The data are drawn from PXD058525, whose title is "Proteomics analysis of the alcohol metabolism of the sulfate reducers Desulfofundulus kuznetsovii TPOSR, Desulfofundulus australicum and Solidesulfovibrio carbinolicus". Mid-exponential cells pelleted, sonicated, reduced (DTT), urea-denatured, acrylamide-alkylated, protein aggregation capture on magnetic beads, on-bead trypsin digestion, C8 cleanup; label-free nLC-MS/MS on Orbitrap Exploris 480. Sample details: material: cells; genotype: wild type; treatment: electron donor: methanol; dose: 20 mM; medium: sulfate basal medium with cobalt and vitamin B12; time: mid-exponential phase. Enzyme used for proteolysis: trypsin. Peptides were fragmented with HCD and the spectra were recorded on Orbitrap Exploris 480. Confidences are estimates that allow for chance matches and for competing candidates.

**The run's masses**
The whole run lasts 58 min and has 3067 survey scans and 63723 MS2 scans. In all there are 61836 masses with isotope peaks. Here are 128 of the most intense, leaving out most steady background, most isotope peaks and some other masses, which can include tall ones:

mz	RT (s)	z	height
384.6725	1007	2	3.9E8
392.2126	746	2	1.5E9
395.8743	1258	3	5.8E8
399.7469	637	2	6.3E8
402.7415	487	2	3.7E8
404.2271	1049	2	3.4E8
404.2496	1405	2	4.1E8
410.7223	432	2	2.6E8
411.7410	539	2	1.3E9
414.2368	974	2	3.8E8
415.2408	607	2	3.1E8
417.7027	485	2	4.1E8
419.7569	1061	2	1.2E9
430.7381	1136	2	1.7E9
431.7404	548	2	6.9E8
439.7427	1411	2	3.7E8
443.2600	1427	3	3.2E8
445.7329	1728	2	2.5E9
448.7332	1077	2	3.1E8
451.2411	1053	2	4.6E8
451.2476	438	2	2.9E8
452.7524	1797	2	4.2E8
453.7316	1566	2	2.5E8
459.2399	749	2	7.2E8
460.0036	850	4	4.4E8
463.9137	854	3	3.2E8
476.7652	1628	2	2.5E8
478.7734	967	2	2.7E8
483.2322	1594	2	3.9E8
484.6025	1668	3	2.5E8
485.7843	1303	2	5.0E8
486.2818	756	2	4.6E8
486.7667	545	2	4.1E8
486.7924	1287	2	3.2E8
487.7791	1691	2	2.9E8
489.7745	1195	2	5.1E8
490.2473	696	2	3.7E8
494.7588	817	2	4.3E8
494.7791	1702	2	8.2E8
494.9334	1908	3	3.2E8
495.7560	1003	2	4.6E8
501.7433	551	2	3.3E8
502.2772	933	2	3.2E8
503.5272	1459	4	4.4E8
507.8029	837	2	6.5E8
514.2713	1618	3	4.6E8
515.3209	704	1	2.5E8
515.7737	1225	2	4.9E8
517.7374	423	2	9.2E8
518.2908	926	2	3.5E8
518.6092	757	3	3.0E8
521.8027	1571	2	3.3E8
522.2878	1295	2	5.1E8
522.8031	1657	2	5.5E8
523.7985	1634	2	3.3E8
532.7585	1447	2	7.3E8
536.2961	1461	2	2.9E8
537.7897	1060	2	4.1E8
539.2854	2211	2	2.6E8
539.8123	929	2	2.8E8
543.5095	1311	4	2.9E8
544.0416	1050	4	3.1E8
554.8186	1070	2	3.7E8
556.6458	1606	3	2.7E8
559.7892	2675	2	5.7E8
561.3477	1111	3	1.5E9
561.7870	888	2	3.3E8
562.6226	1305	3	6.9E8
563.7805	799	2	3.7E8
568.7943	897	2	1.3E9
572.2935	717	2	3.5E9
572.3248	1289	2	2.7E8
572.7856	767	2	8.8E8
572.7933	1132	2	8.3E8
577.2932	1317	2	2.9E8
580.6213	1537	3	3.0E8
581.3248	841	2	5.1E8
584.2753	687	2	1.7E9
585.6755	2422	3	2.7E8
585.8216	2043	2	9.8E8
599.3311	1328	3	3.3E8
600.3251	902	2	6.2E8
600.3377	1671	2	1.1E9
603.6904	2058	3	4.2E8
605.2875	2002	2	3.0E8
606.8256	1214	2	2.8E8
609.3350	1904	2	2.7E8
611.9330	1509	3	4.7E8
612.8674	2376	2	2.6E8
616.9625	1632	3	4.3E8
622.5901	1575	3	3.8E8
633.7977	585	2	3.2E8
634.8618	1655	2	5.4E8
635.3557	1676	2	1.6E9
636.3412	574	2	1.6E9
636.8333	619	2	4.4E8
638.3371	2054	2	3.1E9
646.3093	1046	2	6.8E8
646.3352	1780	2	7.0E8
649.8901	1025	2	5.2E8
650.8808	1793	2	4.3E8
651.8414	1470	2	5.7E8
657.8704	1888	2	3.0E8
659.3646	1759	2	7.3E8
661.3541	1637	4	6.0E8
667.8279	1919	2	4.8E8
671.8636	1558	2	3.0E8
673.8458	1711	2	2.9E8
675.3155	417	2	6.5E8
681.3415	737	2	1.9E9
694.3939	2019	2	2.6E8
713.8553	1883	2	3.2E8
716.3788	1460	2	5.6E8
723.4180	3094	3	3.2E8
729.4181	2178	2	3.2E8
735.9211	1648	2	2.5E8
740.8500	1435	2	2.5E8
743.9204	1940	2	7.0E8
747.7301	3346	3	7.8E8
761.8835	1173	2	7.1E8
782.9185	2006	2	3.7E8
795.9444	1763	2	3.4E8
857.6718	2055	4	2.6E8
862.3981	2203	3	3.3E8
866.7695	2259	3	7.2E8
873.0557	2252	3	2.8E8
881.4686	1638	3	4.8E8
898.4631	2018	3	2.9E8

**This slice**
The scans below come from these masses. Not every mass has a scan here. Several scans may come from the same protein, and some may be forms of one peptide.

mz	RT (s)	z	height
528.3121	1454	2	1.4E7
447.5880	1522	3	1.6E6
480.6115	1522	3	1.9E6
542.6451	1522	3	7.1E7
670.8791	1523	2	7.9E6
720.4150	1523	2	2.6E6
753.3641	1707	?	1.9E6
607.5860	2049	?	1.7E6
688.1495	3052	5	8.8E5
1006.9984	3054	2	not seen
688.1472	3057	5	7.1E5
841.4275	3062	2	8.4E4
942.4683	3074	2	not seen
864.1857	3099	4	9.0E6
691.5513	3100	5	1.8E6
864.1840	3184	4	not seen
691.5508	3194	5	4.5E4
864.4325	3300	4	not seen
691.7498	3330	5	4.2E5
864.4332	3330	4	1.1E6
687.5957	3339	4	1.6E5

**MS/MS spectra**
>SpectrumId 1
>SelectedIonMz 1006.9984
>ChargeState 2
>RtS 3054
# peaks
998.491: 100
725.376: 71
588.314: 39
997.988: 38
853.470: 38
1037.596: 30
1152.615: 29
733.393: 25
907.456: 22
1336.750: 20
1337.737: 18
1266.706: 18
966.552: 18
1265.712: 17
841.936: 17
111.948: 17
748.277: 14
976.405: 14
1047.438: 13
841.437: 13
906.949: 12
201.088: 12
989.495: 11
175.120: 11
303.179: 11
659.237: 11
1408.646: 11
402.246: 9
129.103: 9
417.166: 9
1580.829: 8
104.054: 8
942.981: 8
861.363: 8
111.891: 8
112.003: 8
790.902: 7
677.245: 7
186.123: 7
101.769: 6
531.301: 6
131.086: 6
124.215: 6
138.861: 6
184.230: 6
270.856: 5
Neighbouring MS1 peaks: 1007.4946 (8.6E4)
Ranking:
1. EAMTDEALDALKHGEVQR - 99%
Source protein: YfdX protein (C3Y92_06060, A0A4P6HNT1, Solidesulfovibrio carbinolicus)
Fragment matches:
104.054	imm(M)
175.120	y1
201.088	b2
303.179	y2
402.246	y3
417.166	TDEA internal
531.301	y4
588.314	y5
659.237	b6-H2O
677.245	b6
725.376	y6
733.393	y13 2+
748.277	b7
790.902	y14 2+
841.437	y15 2+
841.936	y15 2+ 13C
853.470	y7
861.363	b8
906.949	y16 2+
907.456	y16 2+ 13C
966.552	y8
976.405	b9
997.988	prec-H2O 2+
998.491	prec-NH3 2+
1037.596	y9
1047.438	b10
1152.615	y10
1265.712	y11
1266.706	y11 13C
1336.750	y12
1408.646	b13-NH3
1580.829	y14

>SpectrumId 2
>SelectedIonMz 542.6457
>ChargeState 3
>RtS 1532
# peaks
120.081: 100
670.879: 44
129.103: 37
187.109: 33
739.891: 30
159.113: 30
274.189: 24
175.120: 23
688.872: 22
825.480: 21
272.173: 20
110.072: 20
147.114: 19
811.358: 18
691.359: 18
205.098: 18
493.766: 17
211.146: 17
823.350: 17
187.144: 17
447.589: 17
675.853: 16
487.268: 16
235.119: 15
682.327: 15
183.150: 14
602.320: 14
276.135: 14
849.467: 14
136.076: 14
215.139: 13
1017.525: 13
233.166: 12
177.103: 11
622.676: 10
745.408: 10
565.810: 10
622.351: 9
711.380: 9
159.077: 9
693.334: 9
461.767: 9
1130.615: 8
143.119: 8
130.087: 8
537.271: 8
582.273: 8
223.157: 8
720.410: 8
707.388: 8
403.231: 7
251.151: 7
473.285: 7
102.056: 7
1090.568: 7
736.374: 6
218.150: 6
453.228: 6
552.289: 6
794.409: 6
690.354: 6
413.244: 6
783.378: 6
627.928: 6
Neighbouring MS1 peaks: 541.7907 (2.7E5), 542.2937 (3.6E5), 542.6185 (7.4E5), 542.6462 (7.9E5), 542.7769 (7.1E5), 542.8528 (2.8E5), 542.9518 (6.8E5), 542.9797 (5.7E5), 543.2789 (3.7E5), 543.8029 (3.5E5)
Ranking:
1. SVVPLIDQGKIEEAK - 99%
Source protein: YfdX protein (C3Y92_06060, A0A4P6HNT1, Solidesulfovibrio carbinolicus)
Fragment matches:
102.056	imm(E)
129.103	y1-H2O
130.087	y1-NH3
147.114	y1
159.113	a2
187.109	b2
218.150	y2
447.589	y12 3+
565.810	y10 2+
622.351	y11 2+
670.879	y12 2+
720.410	y13 2+
1017.525	y9
1130.615	y10

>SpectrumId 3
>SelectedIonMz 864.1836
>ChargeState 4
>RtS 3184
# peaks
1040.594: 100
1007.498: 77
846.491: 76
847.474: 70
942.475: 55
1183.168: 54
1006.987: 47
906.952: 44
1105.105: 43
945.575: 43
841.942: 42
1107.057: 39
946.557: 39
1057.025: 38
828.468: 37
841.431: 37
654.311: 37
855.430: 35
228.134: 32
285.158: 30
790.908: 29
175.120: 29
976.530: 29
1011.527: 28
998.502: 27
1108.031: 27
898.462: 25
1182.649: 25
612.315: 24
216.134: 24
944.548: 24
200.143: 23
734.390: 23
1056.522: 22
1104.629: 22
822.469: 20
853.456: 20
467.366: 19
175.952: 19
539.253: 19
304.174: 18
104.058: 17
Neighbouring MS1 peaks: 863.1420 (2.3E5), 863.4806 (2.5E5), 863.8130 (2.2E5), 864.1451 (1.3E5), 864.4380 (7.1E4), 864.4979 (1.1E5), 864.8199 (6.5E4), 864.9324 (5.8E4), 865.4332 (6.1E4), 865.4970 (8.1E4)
Against scan 1, this peptide measures about 1440.72 Da heavier. The peaks in common include that scan's y1, y7, y14 2+, y15 2+ and y16 2+.
Ranking:
1. TIVHDLFANTETVEAMTDEALDALKHGEVQR - 90%
Source protein: YfdX protein (C3Y92_06060, A0A4P6HNT1, Solidesulfovibrio carbinolicus)
Fragment matches:
175.120	y1
285.158	y7 3+
612.315	b11-H2O 2+
790.908	y14 2+
841.431	y15 2+
853.456	y7
906.952	y16 2+
942.475	y17 2+
1006.987	y18 2+
1011.527	b9
1056.522	y19 2+
1057.025	y19 2+ 13C
1107.057	y20 2+

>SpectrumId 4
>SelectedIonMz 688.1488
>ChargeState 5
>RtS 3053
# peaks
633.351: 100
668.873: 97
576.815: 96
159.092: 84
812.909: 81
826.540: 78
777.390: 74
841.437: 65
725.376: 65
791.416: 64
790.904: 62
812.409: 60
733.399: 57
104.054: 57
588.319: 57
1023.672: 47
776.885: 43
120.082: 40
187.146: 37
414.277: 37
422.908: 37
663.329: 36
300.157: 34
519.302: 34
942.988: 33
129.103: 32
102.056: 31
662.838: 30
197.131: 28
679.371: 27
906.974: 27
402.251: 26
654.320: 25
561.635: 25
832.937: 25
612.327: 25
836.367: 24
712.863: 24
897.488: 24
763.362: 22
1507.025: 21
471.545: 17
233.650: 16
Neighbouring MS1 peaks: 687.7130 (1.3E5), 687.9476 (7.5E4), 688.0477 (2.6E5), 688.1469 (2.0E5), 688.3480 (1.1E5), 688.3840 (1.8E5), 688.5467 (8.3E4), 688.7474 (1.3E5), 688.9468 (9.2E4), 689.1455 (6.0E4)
Ranking:
1. TIVHDLFAN(-nh3)TETVEAMTDEALDALKHGEVQR - 35%
2. something unlisted - 65%
Source protein: YfdX protein (C3Y92_06060, A0A4P6HNT1, Solidesulfovibrio carbinolicus), if the peptide is right
Fragment matches:
102.056	imm(E)
104.054	imm(M)
120.082	imm(F)
187.146	a2
197.131	b2-H2O
300.157	VEA internal
402.251	y3
519.302	y9 2+
576.815	y10 2+
588.319	y5
633.351	y11 2+
654.320	b12-H2O 2+
663.329	b12 2+
668.873	y12 2+
679.371	b6
712.863	b13 2+
725.376	y6
733.399	y13 2+
777.390	b14 2+
790.904	y14 2+
812.909	b15 2+
832.937	y15-NH3 2+
841.437	y15 2+
897.488	b8
906.974	y16 2+

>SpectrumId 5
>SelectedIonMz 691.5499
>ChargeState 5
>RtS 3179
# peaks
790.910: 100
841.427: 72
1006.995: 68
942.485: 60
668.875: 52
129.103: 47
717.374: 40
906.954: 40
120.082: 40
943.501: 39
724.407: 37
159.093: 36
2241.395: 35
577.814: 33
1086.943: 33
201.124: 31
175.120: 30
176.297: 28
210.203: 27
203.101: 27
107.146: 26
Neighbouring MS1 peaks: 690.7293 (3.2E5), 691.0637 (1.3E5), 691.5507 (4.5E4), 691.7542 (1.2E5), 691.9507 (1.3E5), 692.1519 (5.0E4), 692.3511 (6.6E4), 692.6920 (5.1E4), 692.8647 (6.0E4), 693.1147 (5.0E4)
Same neutral mass as scan 3, at another charge and at about the same time. The peaks in common include scan 3's y1, y14 2+, y15 2+, y16 2+ and y18 2+.
Ranking:
1. TIVHDLFANTETVEAMTDEALDALKHGEVQR - 60%
2. something unlisted - 40%
Source protein: YfdX protein (C3Y92_06060, A0A4P6HNT1, Solidesulfovibrio carbinolicus), if the peptide is right
Fragment matches:
120.082	imm(F)
175.120	y1
201.124	TV internal
668.875	y12 2+
790.910	y14 2+
841.427	y15 2+
906.954	y16 2+
1006.995	y18 2+

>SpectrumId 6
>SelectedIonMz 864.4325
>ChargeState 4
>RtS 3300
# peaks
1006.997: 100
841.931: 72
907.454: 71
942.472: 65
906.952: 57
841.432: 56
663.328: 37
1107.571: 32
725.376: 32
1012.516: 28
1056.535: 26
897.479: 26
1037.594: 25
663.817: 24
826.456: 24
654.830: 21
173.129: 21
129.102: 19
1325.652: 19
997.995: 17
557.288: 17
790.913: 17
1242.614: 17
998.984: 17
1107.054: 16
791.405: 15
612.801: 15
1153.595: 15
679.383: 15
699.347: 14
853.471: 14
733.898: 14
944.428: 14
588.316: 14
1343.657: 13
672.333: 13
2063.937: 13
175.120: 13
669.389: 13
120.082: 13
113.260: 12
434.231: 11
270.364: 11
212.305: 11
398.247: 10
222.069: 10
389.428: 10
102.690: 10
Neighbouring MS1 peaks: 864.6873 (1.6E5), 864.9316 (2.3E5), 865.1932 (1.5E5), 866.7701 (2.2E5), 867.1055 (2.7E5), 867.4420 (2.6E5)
Compared with scan 3, the neutral mass is about 1.00 Da heavier. Recurring here: that scan's y7, y14 2+, y15 2+, y16 2+, y17 2+, y18 2+, y19 2+ and y20 2+. Shifted by that mass: that scan's b9 to 1012.516.
Ranking:
1. TIVHDLFAN(deam)TETVEAMTDEALDALKHGEVQR - 98%
Source protein: YfdX protein (C3Y92_06060, A0A4P6HNT1, Solidesulfovibrio carbinolicus)
Fragment matches:
120.082	imm(F)
175.120	y1
557.288	b10 2+
588.316	y5
612.801	b11-H2O 2+
663.328	b12-H2O 2+
663.817	b12-NH3 2+
672.333	b12 2+
679.383	b6
725.376	y6
790.913	y14 2+
826.456	b7
841.432	y15 2+
841.931	y15 2+ 13C
853.471	y7
897.479	b8
906.952	y16 2+
907.454	y16 2+ 13C
942.472	y17 2+
997.995	y18-H2O 2+
1006.997	y18 2+
1012.516	b9
1037.594	y9
1056.535	y19 2+
1107.054	y20 2+
1242.614	b11
1325.652	b12-H2O
1343.657	b12

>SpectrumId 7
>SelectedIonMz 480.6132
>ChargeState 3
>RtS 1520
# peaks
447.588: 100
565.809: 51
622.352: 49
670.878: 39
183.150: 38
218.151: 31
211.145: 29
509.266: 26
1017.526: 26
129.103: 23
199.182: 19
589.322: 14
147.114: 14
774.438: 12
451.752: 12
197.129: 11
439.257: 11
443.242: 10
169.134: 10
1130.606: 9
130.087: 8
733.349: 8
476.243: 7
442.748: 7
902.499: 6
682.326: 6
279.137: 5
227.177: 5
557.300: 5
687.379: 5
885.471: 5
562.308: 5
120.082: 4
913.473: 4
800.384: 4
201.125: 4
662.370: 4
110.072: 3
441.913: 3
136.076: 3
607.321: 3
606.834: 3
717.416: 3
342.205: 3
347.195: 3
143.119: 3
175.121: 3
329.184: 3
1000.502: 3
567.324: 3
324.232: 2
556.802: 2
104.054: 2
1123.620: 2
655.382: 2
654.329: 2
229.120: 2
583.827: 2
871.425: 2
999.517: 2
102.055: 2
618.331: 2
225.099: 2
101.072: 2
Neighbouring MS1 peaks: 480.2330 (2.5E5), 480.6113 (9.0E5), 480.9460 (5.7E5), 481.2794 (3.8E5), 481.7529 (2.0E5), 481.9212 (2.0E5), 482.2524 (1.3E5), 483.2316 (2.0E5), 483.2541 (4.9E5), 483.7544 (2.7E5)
Against scan 2, this peptide measures about 186.10 Da lighter. The two peak together, so the shorter may have broken off the longer in the ion source. The peaks in common include scan 2's y1, y2, y9, y10, y10 2+, y11 2+, y12 2+ and y12 3+.
Ranking:
1. VPLIDQGKIEEAK - 99%
Source protein: YfdX protein (C3Y92_06060, A0A4P6HNT1, Solidesulfovibrio carbinolicus)
Fragment matches:
101.072	imm(Q)
102.055	imm(E)
129.103	y1-H2O
130.087	y1-NH3
147.114	y1
169.134	a2
183.150	PL-CO internal
197.129	b2
199.182	LI-CO internal
201.125	y2-NH3
211.145	PL internal
218.151	y2
227.177	LI internal
229.120	ID internal
324.232	PLI internal
329.184	y3-H2O
342.205	LID internal
347.195	y3
439.257	PLID internal
442.748	y8-H2O 2+
443.242	y8-NH3 2+
447.588	y12 3+
451.752	y8 2+
509.266	y9 2+
556.802	y10-H2O 2+
557.300	y10-NH3 2+
565.809	y10 2+
589.322	y5
622.352	y11 2+
662.370	y12-NH3 2+
670.878	y12 2+
717.416	y6
774.438	y7
885.471	y8-NH3
902.499	y8
999.517	y9-H2O
1000.502	y9-NH3
1017.526	y9
1130.606	y10

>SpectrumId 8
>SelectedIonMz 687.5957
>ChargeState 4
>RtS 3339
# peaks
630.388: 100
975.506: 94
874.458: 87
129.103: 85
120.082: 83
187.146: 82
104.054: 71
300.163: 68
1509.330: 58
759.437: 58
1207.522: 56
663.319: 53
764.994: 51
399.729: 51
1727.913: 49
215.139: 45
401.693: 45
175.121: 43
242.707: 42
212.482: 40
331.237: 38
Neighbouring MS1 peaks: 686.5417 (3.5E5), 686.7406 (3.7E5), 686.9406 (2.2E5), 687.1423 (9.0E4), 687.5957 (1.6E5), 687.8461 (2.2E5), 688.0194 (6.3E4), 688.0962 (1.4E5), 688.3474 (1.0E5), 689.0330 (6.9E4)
Ranking:
1. TIVHDLFANTETVEAMTDEALDALK - 90%
Source protein: YfdX protein (C3Y92_06060, A0A4P6HNT1, Solidesulfovibrio carbinolicus)
Fragment matches:
104.054	imm(M)
120.082	imm(F)
129.103	y1-H2O
187.146	a2
215.139	b2
331.237	y3
630.388	y6
759.437	y7
874.458	y8
975.506	y9

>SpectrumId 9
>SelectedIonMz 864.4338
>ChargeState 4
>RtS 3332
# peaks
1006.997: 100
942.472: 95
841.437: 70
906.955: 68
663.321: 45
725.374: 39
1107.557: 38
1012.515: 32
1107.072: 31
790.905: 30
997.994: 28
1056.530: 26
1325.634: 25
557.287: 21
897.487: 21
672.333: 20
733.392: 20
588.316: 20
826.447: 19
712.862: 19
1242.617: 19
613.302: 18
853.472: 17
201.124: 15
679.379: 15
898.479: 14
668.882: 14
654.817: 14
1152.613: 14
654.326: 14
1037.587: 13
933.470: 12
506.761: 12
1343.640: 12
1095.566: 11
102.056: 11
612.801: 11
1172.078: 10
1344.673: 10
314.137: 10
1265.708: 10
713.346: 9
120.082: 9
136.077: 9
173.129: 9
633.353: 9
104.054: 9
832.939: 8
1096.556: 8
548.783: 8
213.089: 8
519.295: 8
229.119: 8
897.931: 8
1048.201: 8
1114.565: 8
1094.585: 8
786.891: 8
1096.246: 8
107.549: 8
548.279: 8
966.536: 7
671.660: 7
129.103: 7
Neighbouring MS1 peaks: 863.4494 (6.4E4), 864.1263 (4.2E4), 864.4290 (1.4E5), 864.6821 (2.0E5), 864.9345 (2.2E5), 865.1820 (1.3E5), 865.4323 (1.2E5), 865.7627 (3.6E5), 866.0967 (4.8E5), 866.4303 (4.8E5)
The same precursor as scan 6. Recurring here: scan 6's y9, y14 2+, y15 2+, y16 2+, y17 2+, y18 2+, y19 2+ and y20 2+.
Ranking:
1. TIVHDLFAN(deam)TETVEAMTDEALDALKHGEVQR - 98%
Source protein: YfdX protein (C3Y92_06060, A0A4P6HNT1, Solidesulfovibrio carbinolicus)
Fragment matches:
102.056	imm(E)
104.054	imm(M)
120.082	imm(F)
173.129	TV-CO internal
201.124	TV internal
229.119	DL internal
506.761	b9 2+
519.295	y9 2+
548.279	b5-H2O
548.783	b10-NH3 2+
557.287	b10 2+
588.316	y5
612.801	b11-H2O 2+
613.302	b11-NH3 2+
633.353	y11 2+
663.321	b12-H2O 2+
668.882	y12 2+
671.660	y18 3+
672.333	b12 2+
679.379	b6
712.862	b13-H2O 2+
713.346	b13-NH3 2+
725.374	y6
733.392	y13 2+
790.905	y14 2+
826.447	b7
841.437	y15 2+
853.472	y7
897.487	b8
897.931	y16-H2O 2+
906.955	y16 2+
933.470	y17-H2O 2+
942.472	y17 2+
966.536	y8
997.994	y18-H2O 2+
1006.997	y18 2+
1012.515	b9
1037.587	y9
1056.530	y19 2+
1095.566	b10-H2O
1096.556	b10-NH3
1107.072	y20 2+
1152.613	y10
1242.617	b11
1265.708	y11
1325.634	b12-H2O
1343.640	b12

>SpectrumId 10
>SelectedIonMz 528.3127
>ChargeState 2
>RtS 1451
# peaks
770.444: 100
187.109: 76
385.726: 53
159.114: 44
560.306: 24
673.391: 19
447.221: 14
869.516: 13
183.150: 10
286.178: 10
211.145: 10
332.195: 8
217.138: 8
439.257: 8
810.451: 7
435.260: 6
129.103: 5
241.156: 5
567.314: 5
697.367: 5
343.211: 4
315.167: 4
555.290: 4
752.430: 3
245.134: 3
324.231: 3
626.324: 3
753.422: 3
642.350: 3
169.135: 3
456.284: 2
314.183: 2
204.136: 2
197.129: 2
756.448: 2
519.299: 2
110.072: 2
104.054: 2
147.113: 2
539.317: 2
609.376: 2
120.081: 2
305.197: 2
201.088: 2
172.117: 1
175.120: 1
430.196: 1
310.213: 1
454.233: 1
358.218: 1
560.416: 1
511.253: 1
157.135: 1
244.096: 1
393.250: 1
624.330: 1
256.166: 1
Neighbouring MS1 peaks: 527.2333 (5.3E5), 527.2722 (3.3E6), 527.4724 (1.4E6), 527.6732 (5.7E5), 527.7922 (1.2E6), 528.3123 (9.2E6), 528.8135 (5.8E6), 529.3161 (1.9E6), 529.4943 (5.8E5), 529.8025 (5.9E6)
Compared with scan 2, this peptide measures about 570.30 Da lighter. Shared peaks include that scan's b2 and y1. Moved by the same mass, divided by the ion's charge: scan 2's y9 to 447.221 (y4 here), y10 to 560.306 (y5 here), y12 2+ to 385.726 (y7 2+ here), y13 2+ to 435.260 (y8 2+ here).
Ranking:
1. SVVPLIDQGK - 99%
Source protein: YfdX protein (C3Y92_06060, A0A4P6HNT1, Solidesulfovibrio carbinolicus)
Fragment matches:
129.103	y1-H2O
147.113	y1
159.114	a2
169.135	VP-CO internal
183.150	PL-CO internal
187.109	b2
197.129	VP internal
204.136	y2
211.145	PL internal
244.096	DQ internal
286.178	b3
310.213	VPL internal
314.183	y3-H2O
315.167	y3-NH3
324.231	PLI internal
332.195	y3
385.726	y7 2+
430.196	y4-NH3
435.260	y8 2+
439.257	PLID internal
447.221	y4
560.306	y5
567.314	PLIDQ internal
673.391	y6
752.430	y7-H2O
753.422	y7-NH3
770.444	y7
869.516	y8

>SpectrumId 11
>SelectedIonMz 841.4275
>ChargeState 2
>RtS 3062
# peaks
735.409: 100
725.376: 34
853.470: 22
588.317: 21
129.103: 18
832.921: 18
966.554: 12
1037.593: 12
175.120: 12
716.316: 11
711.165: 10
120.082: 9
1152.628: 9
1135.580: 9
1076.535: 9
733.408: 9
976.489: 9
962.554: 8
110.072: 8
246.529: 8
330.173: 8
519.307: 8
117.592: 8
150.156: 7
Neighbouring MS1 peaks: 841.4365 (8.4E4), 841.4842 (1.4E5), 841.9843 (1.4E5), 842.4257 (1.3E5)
Against scan 1, this peptide measures about 331.14 Da lighter. Shared peaks include that scan's y1, y5, y6, y7, y8, y9 and y10.
Ranking:
1. TDEALDALKHGEVQR - 90%
Source protein: YfdX protein (C3Y92_06060, A0A4P6HNT1, Solidesulfovibrio carbinolicus)
Fragment matches:
110.072	imm(H)
175.120	y1
588.317	y5
716.316	b7
725.376	y6
832.921	prec-NH3 2+
853.470	y7
966.554	y8
1037.593	y9
1152.628	y10

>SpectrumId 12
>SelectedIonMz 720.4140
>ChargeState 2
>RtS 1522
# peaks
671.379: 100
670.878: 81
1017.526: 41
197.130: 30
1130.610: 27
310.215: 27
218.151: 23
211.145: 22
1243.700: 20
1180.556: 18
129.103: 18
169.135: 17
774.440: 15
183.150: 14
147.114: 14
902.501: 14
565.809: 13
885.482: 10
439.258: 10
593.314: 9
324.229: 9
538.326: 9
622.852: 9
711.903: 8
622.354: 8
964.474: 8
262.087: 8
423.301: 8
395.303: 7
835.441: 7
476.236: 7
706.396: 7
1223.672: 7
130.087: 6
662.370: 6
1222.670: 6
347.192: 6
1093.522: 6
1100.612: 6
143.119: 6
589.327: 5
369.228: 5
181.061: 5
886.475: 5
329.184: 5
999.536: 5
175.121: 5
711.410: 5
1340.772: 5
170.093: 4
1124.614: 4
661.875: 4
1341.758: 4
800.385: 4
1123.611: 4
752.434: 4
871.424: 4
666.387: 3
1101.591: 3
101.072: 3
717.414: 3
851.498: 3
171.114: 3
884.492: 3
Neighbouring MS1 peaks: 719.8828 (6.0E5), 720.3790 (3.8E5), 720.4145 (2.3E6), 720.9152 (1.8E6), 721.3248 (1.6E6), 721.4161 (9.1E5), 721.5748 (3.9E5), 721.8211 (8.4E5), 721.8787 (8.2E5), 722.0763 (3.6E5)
The same neutral mass as scan 7, in a different charge state and at about the same time. Recurring here: that scan's y6, y7, y8, y9, y10, y10 2+, y11 2+ and y12 2+.
Ranking:
1. VPLIDQGKIEEAK - 99%
Source protein: YfdX protein (C3Y92_06060, A0A4P6HNT1, Solidesulfovibrio carbinolicus)
Fragment matches:
101.072	imm(Q)
129.103	y1-H2O
130.087	y1-NH3
147.114	y1
169.135	a2
183.150	PL-CO internal
197.130	b2
211.145	PL internal
218.151	y2
310.215	b3
324.229	PLI internal
329.184	y3-H2O
347.192	y3
395.303	a4
423.301	b4
439.258	PLID internal
476.236	y4
538.326	b5
565.809	y10 2+
589.327	y5
622.354	y11 2+
622.852	y11 2+ 13C
661.875	y12-H2O 2+
662.370	y12-NH3 2+
666.387	b6
670.878	y12 2+
671.379	y12 2+ 13C
711.410	prec-H2O 2+
711.903	prec-NH3 2+
717.414	y6
774.440	y7
851.498	b8
884.492	y8-H2O
885.482	y8-NH3
902.501	y8
1017.526	y9
1130.610	y10
1222.670	b11
1223.672	b11 13C
1243.700	y11

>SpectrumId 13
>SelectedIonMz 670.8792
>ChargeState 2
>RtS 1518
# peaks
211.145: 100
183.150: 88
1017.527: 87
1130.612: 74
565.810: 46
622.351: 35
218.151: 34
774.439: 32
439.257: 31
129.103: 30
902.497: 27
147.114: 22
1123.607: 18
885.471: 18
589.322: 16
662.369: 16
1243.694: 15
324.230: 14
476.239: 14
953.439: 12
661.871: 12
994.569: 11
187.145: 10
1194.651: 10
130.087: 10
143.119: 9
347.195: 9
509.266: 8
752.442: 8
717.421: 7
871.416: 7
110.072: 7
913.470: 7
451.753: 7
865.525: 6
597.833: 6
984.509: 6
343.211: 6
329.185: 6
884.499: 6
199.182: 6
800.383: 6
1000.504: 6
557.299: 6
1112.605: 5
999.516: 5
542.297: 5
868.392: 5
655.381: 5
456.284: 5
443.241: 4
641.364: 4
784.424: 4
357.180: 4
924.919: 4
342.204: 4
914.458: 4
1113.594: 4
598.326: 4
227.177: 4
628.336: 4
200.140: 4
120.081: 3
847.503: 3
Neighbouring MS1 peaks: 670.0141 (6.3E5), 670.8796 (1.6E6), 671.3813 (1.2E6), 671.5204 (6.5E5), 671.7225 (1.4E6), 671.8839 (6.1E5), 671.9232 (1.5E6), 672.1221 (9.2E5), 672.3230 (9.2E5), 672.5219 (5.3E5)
Against scan 12, the neutral mass is about 99.07 Da lighter. The two peak together, so the shorter may have broken off the longer in the ion source. Shared peaks include that scan's y6, y7, y8, y9, y10, y10 2+, y11 and y11 2+. Shifted by that mass: scan 12's b3 to 211.145 (b2 here), b4 to 324.230 (b3 here), b5 to 439.257 (b4 here), b8 to 752.442 (b7 here), b11 to 1123.607 (b10 here).
Ranking:
1. PLIDQGKIEEAK - 99%
Source protein: YfdX protein (C3Y92_06060, A0A4P6HNT1, Solidesulfovibrio carbinolicus)
Fragment matches:
129.103	y1-H2O
130.087	y1-NH3
147.114	y1
183.150	a2
199.182	LI-CO internal
200.140	y2-H2O
211.145	b2
218.151	y2
227.177	LI internal
324.230	b3
329.185	y3-H2O
342.204	LID internal
347.195	y3
357.180	IDQ internal
439.257	b4
443.241	y8-NH3 2+
451.753	y8 2+
476.239	y4
509.266	y9 2+
557.299	y10-NH3 2+
565.810	y10 2+
589.322	y5
622.351	y11 2+
661.871	prec-H2O 2+
662.369	prec-NH3 2+
717.421	y6
752.442	b7
774.439	y7
847.503	b8-H2O
865.525	b8
885.471	y8-NH3
902.497	y8
994.569	b9
999.516	y9-H2O
1000.504	y9-NH3
1017.527	y9
1112.605	y10-H2O
1113.594	y10-NH3
1123.607	b10
1130.612	y10
1194.651	b11
1243.694	y11

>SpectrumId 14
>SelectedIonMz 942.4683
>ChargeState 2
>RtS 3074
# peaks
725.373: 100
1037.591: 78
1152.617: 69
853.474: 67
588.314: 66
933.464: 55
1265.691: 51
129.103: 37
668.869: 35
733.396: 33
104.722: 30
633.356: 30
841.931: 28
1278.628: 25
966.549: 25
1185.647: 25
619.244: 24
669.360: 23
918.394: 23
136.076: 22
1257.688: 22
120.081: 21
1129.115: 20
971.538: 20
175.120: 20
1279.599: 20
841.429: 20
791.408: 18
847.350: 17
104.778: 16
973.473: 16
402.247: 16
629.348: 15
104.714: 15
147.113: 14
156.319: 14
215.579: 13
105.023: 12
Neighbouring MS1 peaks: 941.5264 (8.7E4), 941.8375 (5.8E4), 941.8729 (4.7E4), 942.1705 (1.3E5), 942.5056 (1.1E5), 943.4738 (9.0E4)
Relative to scan 1, this peptide measures about 129.06 Da lighter. Shared peaks include that scan's y6, y7, y8, y9, y10, y11, y13 2+ and y15 2+. Shifted by that mass: scan 1's b9 to 847.350 (b8 here), b10 to 918.394 (b9 here).
Ranking:
1. AMTDEALDALKHGEVQR - 99%
Source protein: YfdX protein (C3Y92_06060, A0A4P6HNT1, Solidesulfovibrio carbinolicus)
Fragment matches:
175.120	y1
402.247	y3
588.314	y5
619.244	b6
633.356	y11 2+
668.869	y12 2+
725.373	y6
733.396	y13 2+
841.429	y15 2+
841.931	y15 2+ 13C
847.350	b8
853.474	y7
918.394	b9
933.464	prec-H2O 2+
966.549	y8
1037.591	y9
1152.617	y10
1265.691	y11
1278.628	b12-H2O
1279.599	b12-NH3

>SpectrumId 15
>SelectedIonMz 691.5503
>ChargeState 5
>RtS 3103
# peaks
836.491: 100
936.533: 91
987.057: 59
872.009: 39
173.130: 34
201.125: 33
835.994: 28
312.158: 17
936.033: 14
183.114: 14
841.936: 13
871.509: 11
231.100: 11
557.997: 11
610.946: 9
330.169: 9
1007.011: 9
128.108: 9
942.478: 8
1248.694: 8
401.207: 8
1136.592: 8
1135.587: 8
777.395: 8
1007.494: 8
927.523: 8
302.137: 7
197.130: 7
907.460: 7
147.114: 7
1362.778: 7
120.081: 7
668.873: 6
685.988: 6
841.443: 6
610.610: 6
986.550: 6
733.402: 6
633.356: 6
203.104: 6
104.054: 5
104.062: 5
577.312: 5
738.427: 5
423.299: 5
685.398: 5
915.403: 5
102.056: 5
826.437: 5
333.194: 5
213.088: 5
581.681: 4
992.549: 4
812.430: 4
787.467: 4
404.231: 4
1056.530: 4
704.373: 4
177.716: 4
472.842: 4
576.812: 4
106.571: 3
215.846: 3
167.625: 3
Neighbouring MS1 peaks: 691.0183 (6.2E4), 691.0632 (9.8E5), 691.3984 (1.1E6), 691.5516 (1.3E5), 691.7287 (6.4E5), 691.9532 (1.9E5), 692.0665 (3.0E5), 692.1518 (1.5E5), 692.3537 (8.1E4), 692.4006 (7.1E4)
The same neutral mass as scan 3, at another charge. Shared peaks include scan 3's y15 2+, y17 2+ and y19 2+.
Ranking:
1. TIVHDLFANTETVEAMTDEALDALKHGEVQR - 90%
Source protein: YfdX protein (C3Y92_06060, A0A4P6HNT1, Solidesulfovibrio carbinolicus)
Fragment matches:
102.056	imm(E)
104.054	imm(M)
120.081	imm(F)
197.130	b2-H2O
576.812	y10 2+
633.356	y11 2+
668.873	y12 2+
733.402	y13 2+
777.395	b14-NH3 2+
826.437	b7
841.443	y15 2+
942.478	y17 2+
1007.011	y18 2+
1056.530	y19 2+
1135.587	y10-NH3
1136.592	y10-NH3 13C
1248.694	y11-NH3

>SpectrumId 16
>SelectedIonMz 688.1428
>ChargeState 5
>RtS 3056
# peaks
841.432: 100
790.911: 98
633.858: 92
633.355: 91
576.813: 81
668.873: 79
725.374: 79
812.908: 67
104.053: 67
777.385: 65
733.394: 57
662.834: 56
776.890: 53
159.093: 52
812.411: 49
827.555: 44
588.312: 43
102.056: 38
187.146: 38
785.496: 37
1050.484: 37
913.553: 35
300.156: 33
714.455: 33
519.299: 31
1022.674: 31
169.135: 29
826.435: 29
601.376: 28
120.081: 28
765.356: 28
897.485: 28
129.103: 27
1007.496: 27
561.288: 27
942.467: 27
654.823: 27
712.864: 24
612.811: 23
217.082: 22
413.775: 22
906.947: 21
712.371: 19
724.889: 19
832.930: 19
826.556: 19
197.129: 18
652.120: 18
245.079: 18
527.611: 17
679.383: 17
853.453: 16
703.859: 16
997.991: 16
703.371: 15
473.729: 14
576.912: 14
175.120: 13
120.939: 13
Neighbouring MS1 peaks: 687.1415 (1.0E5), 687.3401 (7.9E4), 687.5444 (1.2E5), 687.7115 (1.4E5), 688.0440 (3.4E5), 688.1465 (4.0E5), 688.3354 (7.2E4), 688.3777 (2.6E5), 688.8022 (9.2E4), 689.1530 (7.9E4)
Against scan 3, this peptide measures about 17.03 Da lighter. The peaks in common include that scan's y1, y14 2+, y15 2+, y16 2+ and y17 2+.
Ranking:
1. TIVHDLFAN(-nh3)TETVEAMTDEALDALKHGEVQR - 70%
2. something unlisted - 30%
Source protein: YfdX protein (C3Y92_06060, A0A4P6HNT1, Solidesulfovibrio carbinolicus), if the peptide is right
Fragment matches:
102.056	imm(E)
104.053	imm(M)
120.081	imm(F)
175.120	y1
187.146	a2
197.129	b2-H2O
217.082	TD internal
245.079	DE internal
300.156	VEA internal
519.299	y9 2+
527.611	y14 3+
561.288	y15 3+
576.813	y10 2+
588.312	y5
612.811	b11 2+
633.355	y11 2+
633.858	y11 2+ 13C
654.823	b12-NH3 2+
668.873	y12 2+
679.383	b6
703.859	b13-H2O 2+
712.864	b13 2+
724.889	y13-NH3 2+
725.374	y6
733.394	y13 2+
777.385	b14 2+
790.911	y14 2+
812.908	b15 2+
832.930	y15-NH3 2+
841.432	y15 2+
897.485	b8
906.947	y16 2+
942.467	y17 2+
997.991	y18-H2O 2+

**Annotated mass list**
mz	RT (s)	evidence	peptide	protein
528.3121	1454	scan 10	SVVPLIDQGK	YfdX protein (A0A4P6HNT1)
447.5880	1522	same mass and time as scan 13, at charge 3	PLIDQGKIEEAK	YfdX protein (A0A4P6HNT1)
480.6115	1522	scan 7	VPLIDQGKIEEAK	YfdX protein (A0A4P6HNT1)
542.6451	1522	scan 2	SVVPLIDQGKIEEAK	YfdX protein (A0A4P6HNT1)
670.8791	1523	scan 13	PLIDQGKIEEAK	YfdX protein (A0A4P6HNT1)
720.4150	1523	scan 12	VPLIDQGKIEEAK	YfdX protein (A0A4P6HNT1)
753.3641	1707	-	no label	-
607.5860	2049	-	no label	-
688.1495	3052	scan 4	TIVHDLFAN(-nh3)TETVEAMTDEALDALKHGEVQR (only a guess)	YfdX protein (A0A4P6HNT1), if the peptide is right
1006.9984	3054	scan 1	EAMTDEALDALKHGEVQR	YfdX protein (A0A4P6HNT1)
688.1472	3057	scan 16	TIVHDLFAN(-nh3)TETVEAMTDEALDALKHGEVQR (uncertain)	YfdX protein (A0A4P6HNT1), if the peptide is right
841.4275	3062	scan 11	TDEALDALKHGEVQR	YfdX protein (A0A4P6HNT1)
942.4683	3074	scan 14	AMTDEALDALKHGEVQR	YfdX protein (A0A4P6HNT1)
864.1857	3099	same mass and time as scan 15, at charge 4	TIVHDLFANTETVEAMTDEALDALKHGEVQR	YfdX protein (A0A4P6HNT1)
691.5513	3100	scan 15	TIVHDLFANTETVEAMTDEALDALKHGEVQR	YfdX protein (A0A4P6HNT1)
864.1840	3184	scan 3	TIVHDLFANTETVEAMTDEALDALKHGEVQR	YfdX protein (A0A4P6HNT1)
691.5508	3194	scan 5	TIVHDLFANTETVEAMTDEALDALKHGEVQR (uncertain)	YfdX protein (A0A4P6HNT1), if the peptide is right
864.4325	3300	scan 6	TIVHDLFAN(deam)TETVEAMTDEALDALKHGEVQR	YfdX protein (A0A4P6HNT1)
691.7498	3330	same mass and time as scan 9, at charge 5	TIVHDLFAN(deam)TETVEAMTDEALDALKHGEVQR	YfdX protein (A0A4P6HNT1)
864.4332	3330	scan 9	TIVHDLFAN(deam)TETVEAMTDEALDALKHGEVQR	YfdX protein (A0A4P6HNT1)
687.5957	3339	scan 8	TIVHDLFANTETVEAMTDEALDALK	YfdX protein (A0A4P6HNT1)

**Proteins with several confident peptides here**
- Scans 1, 2, 3, 6, 7, 8, 9, 10, 11, 12, 13, 14 and 15: 9 peptides of YfdX protein (C3Y92_06060, A0A4P6HNT1, Solidesulfovibrio carbinolicus). These scans cover residues 113-143 and 173-187 of its 295 residues. Scans 4, 5 and 16 may belong here too.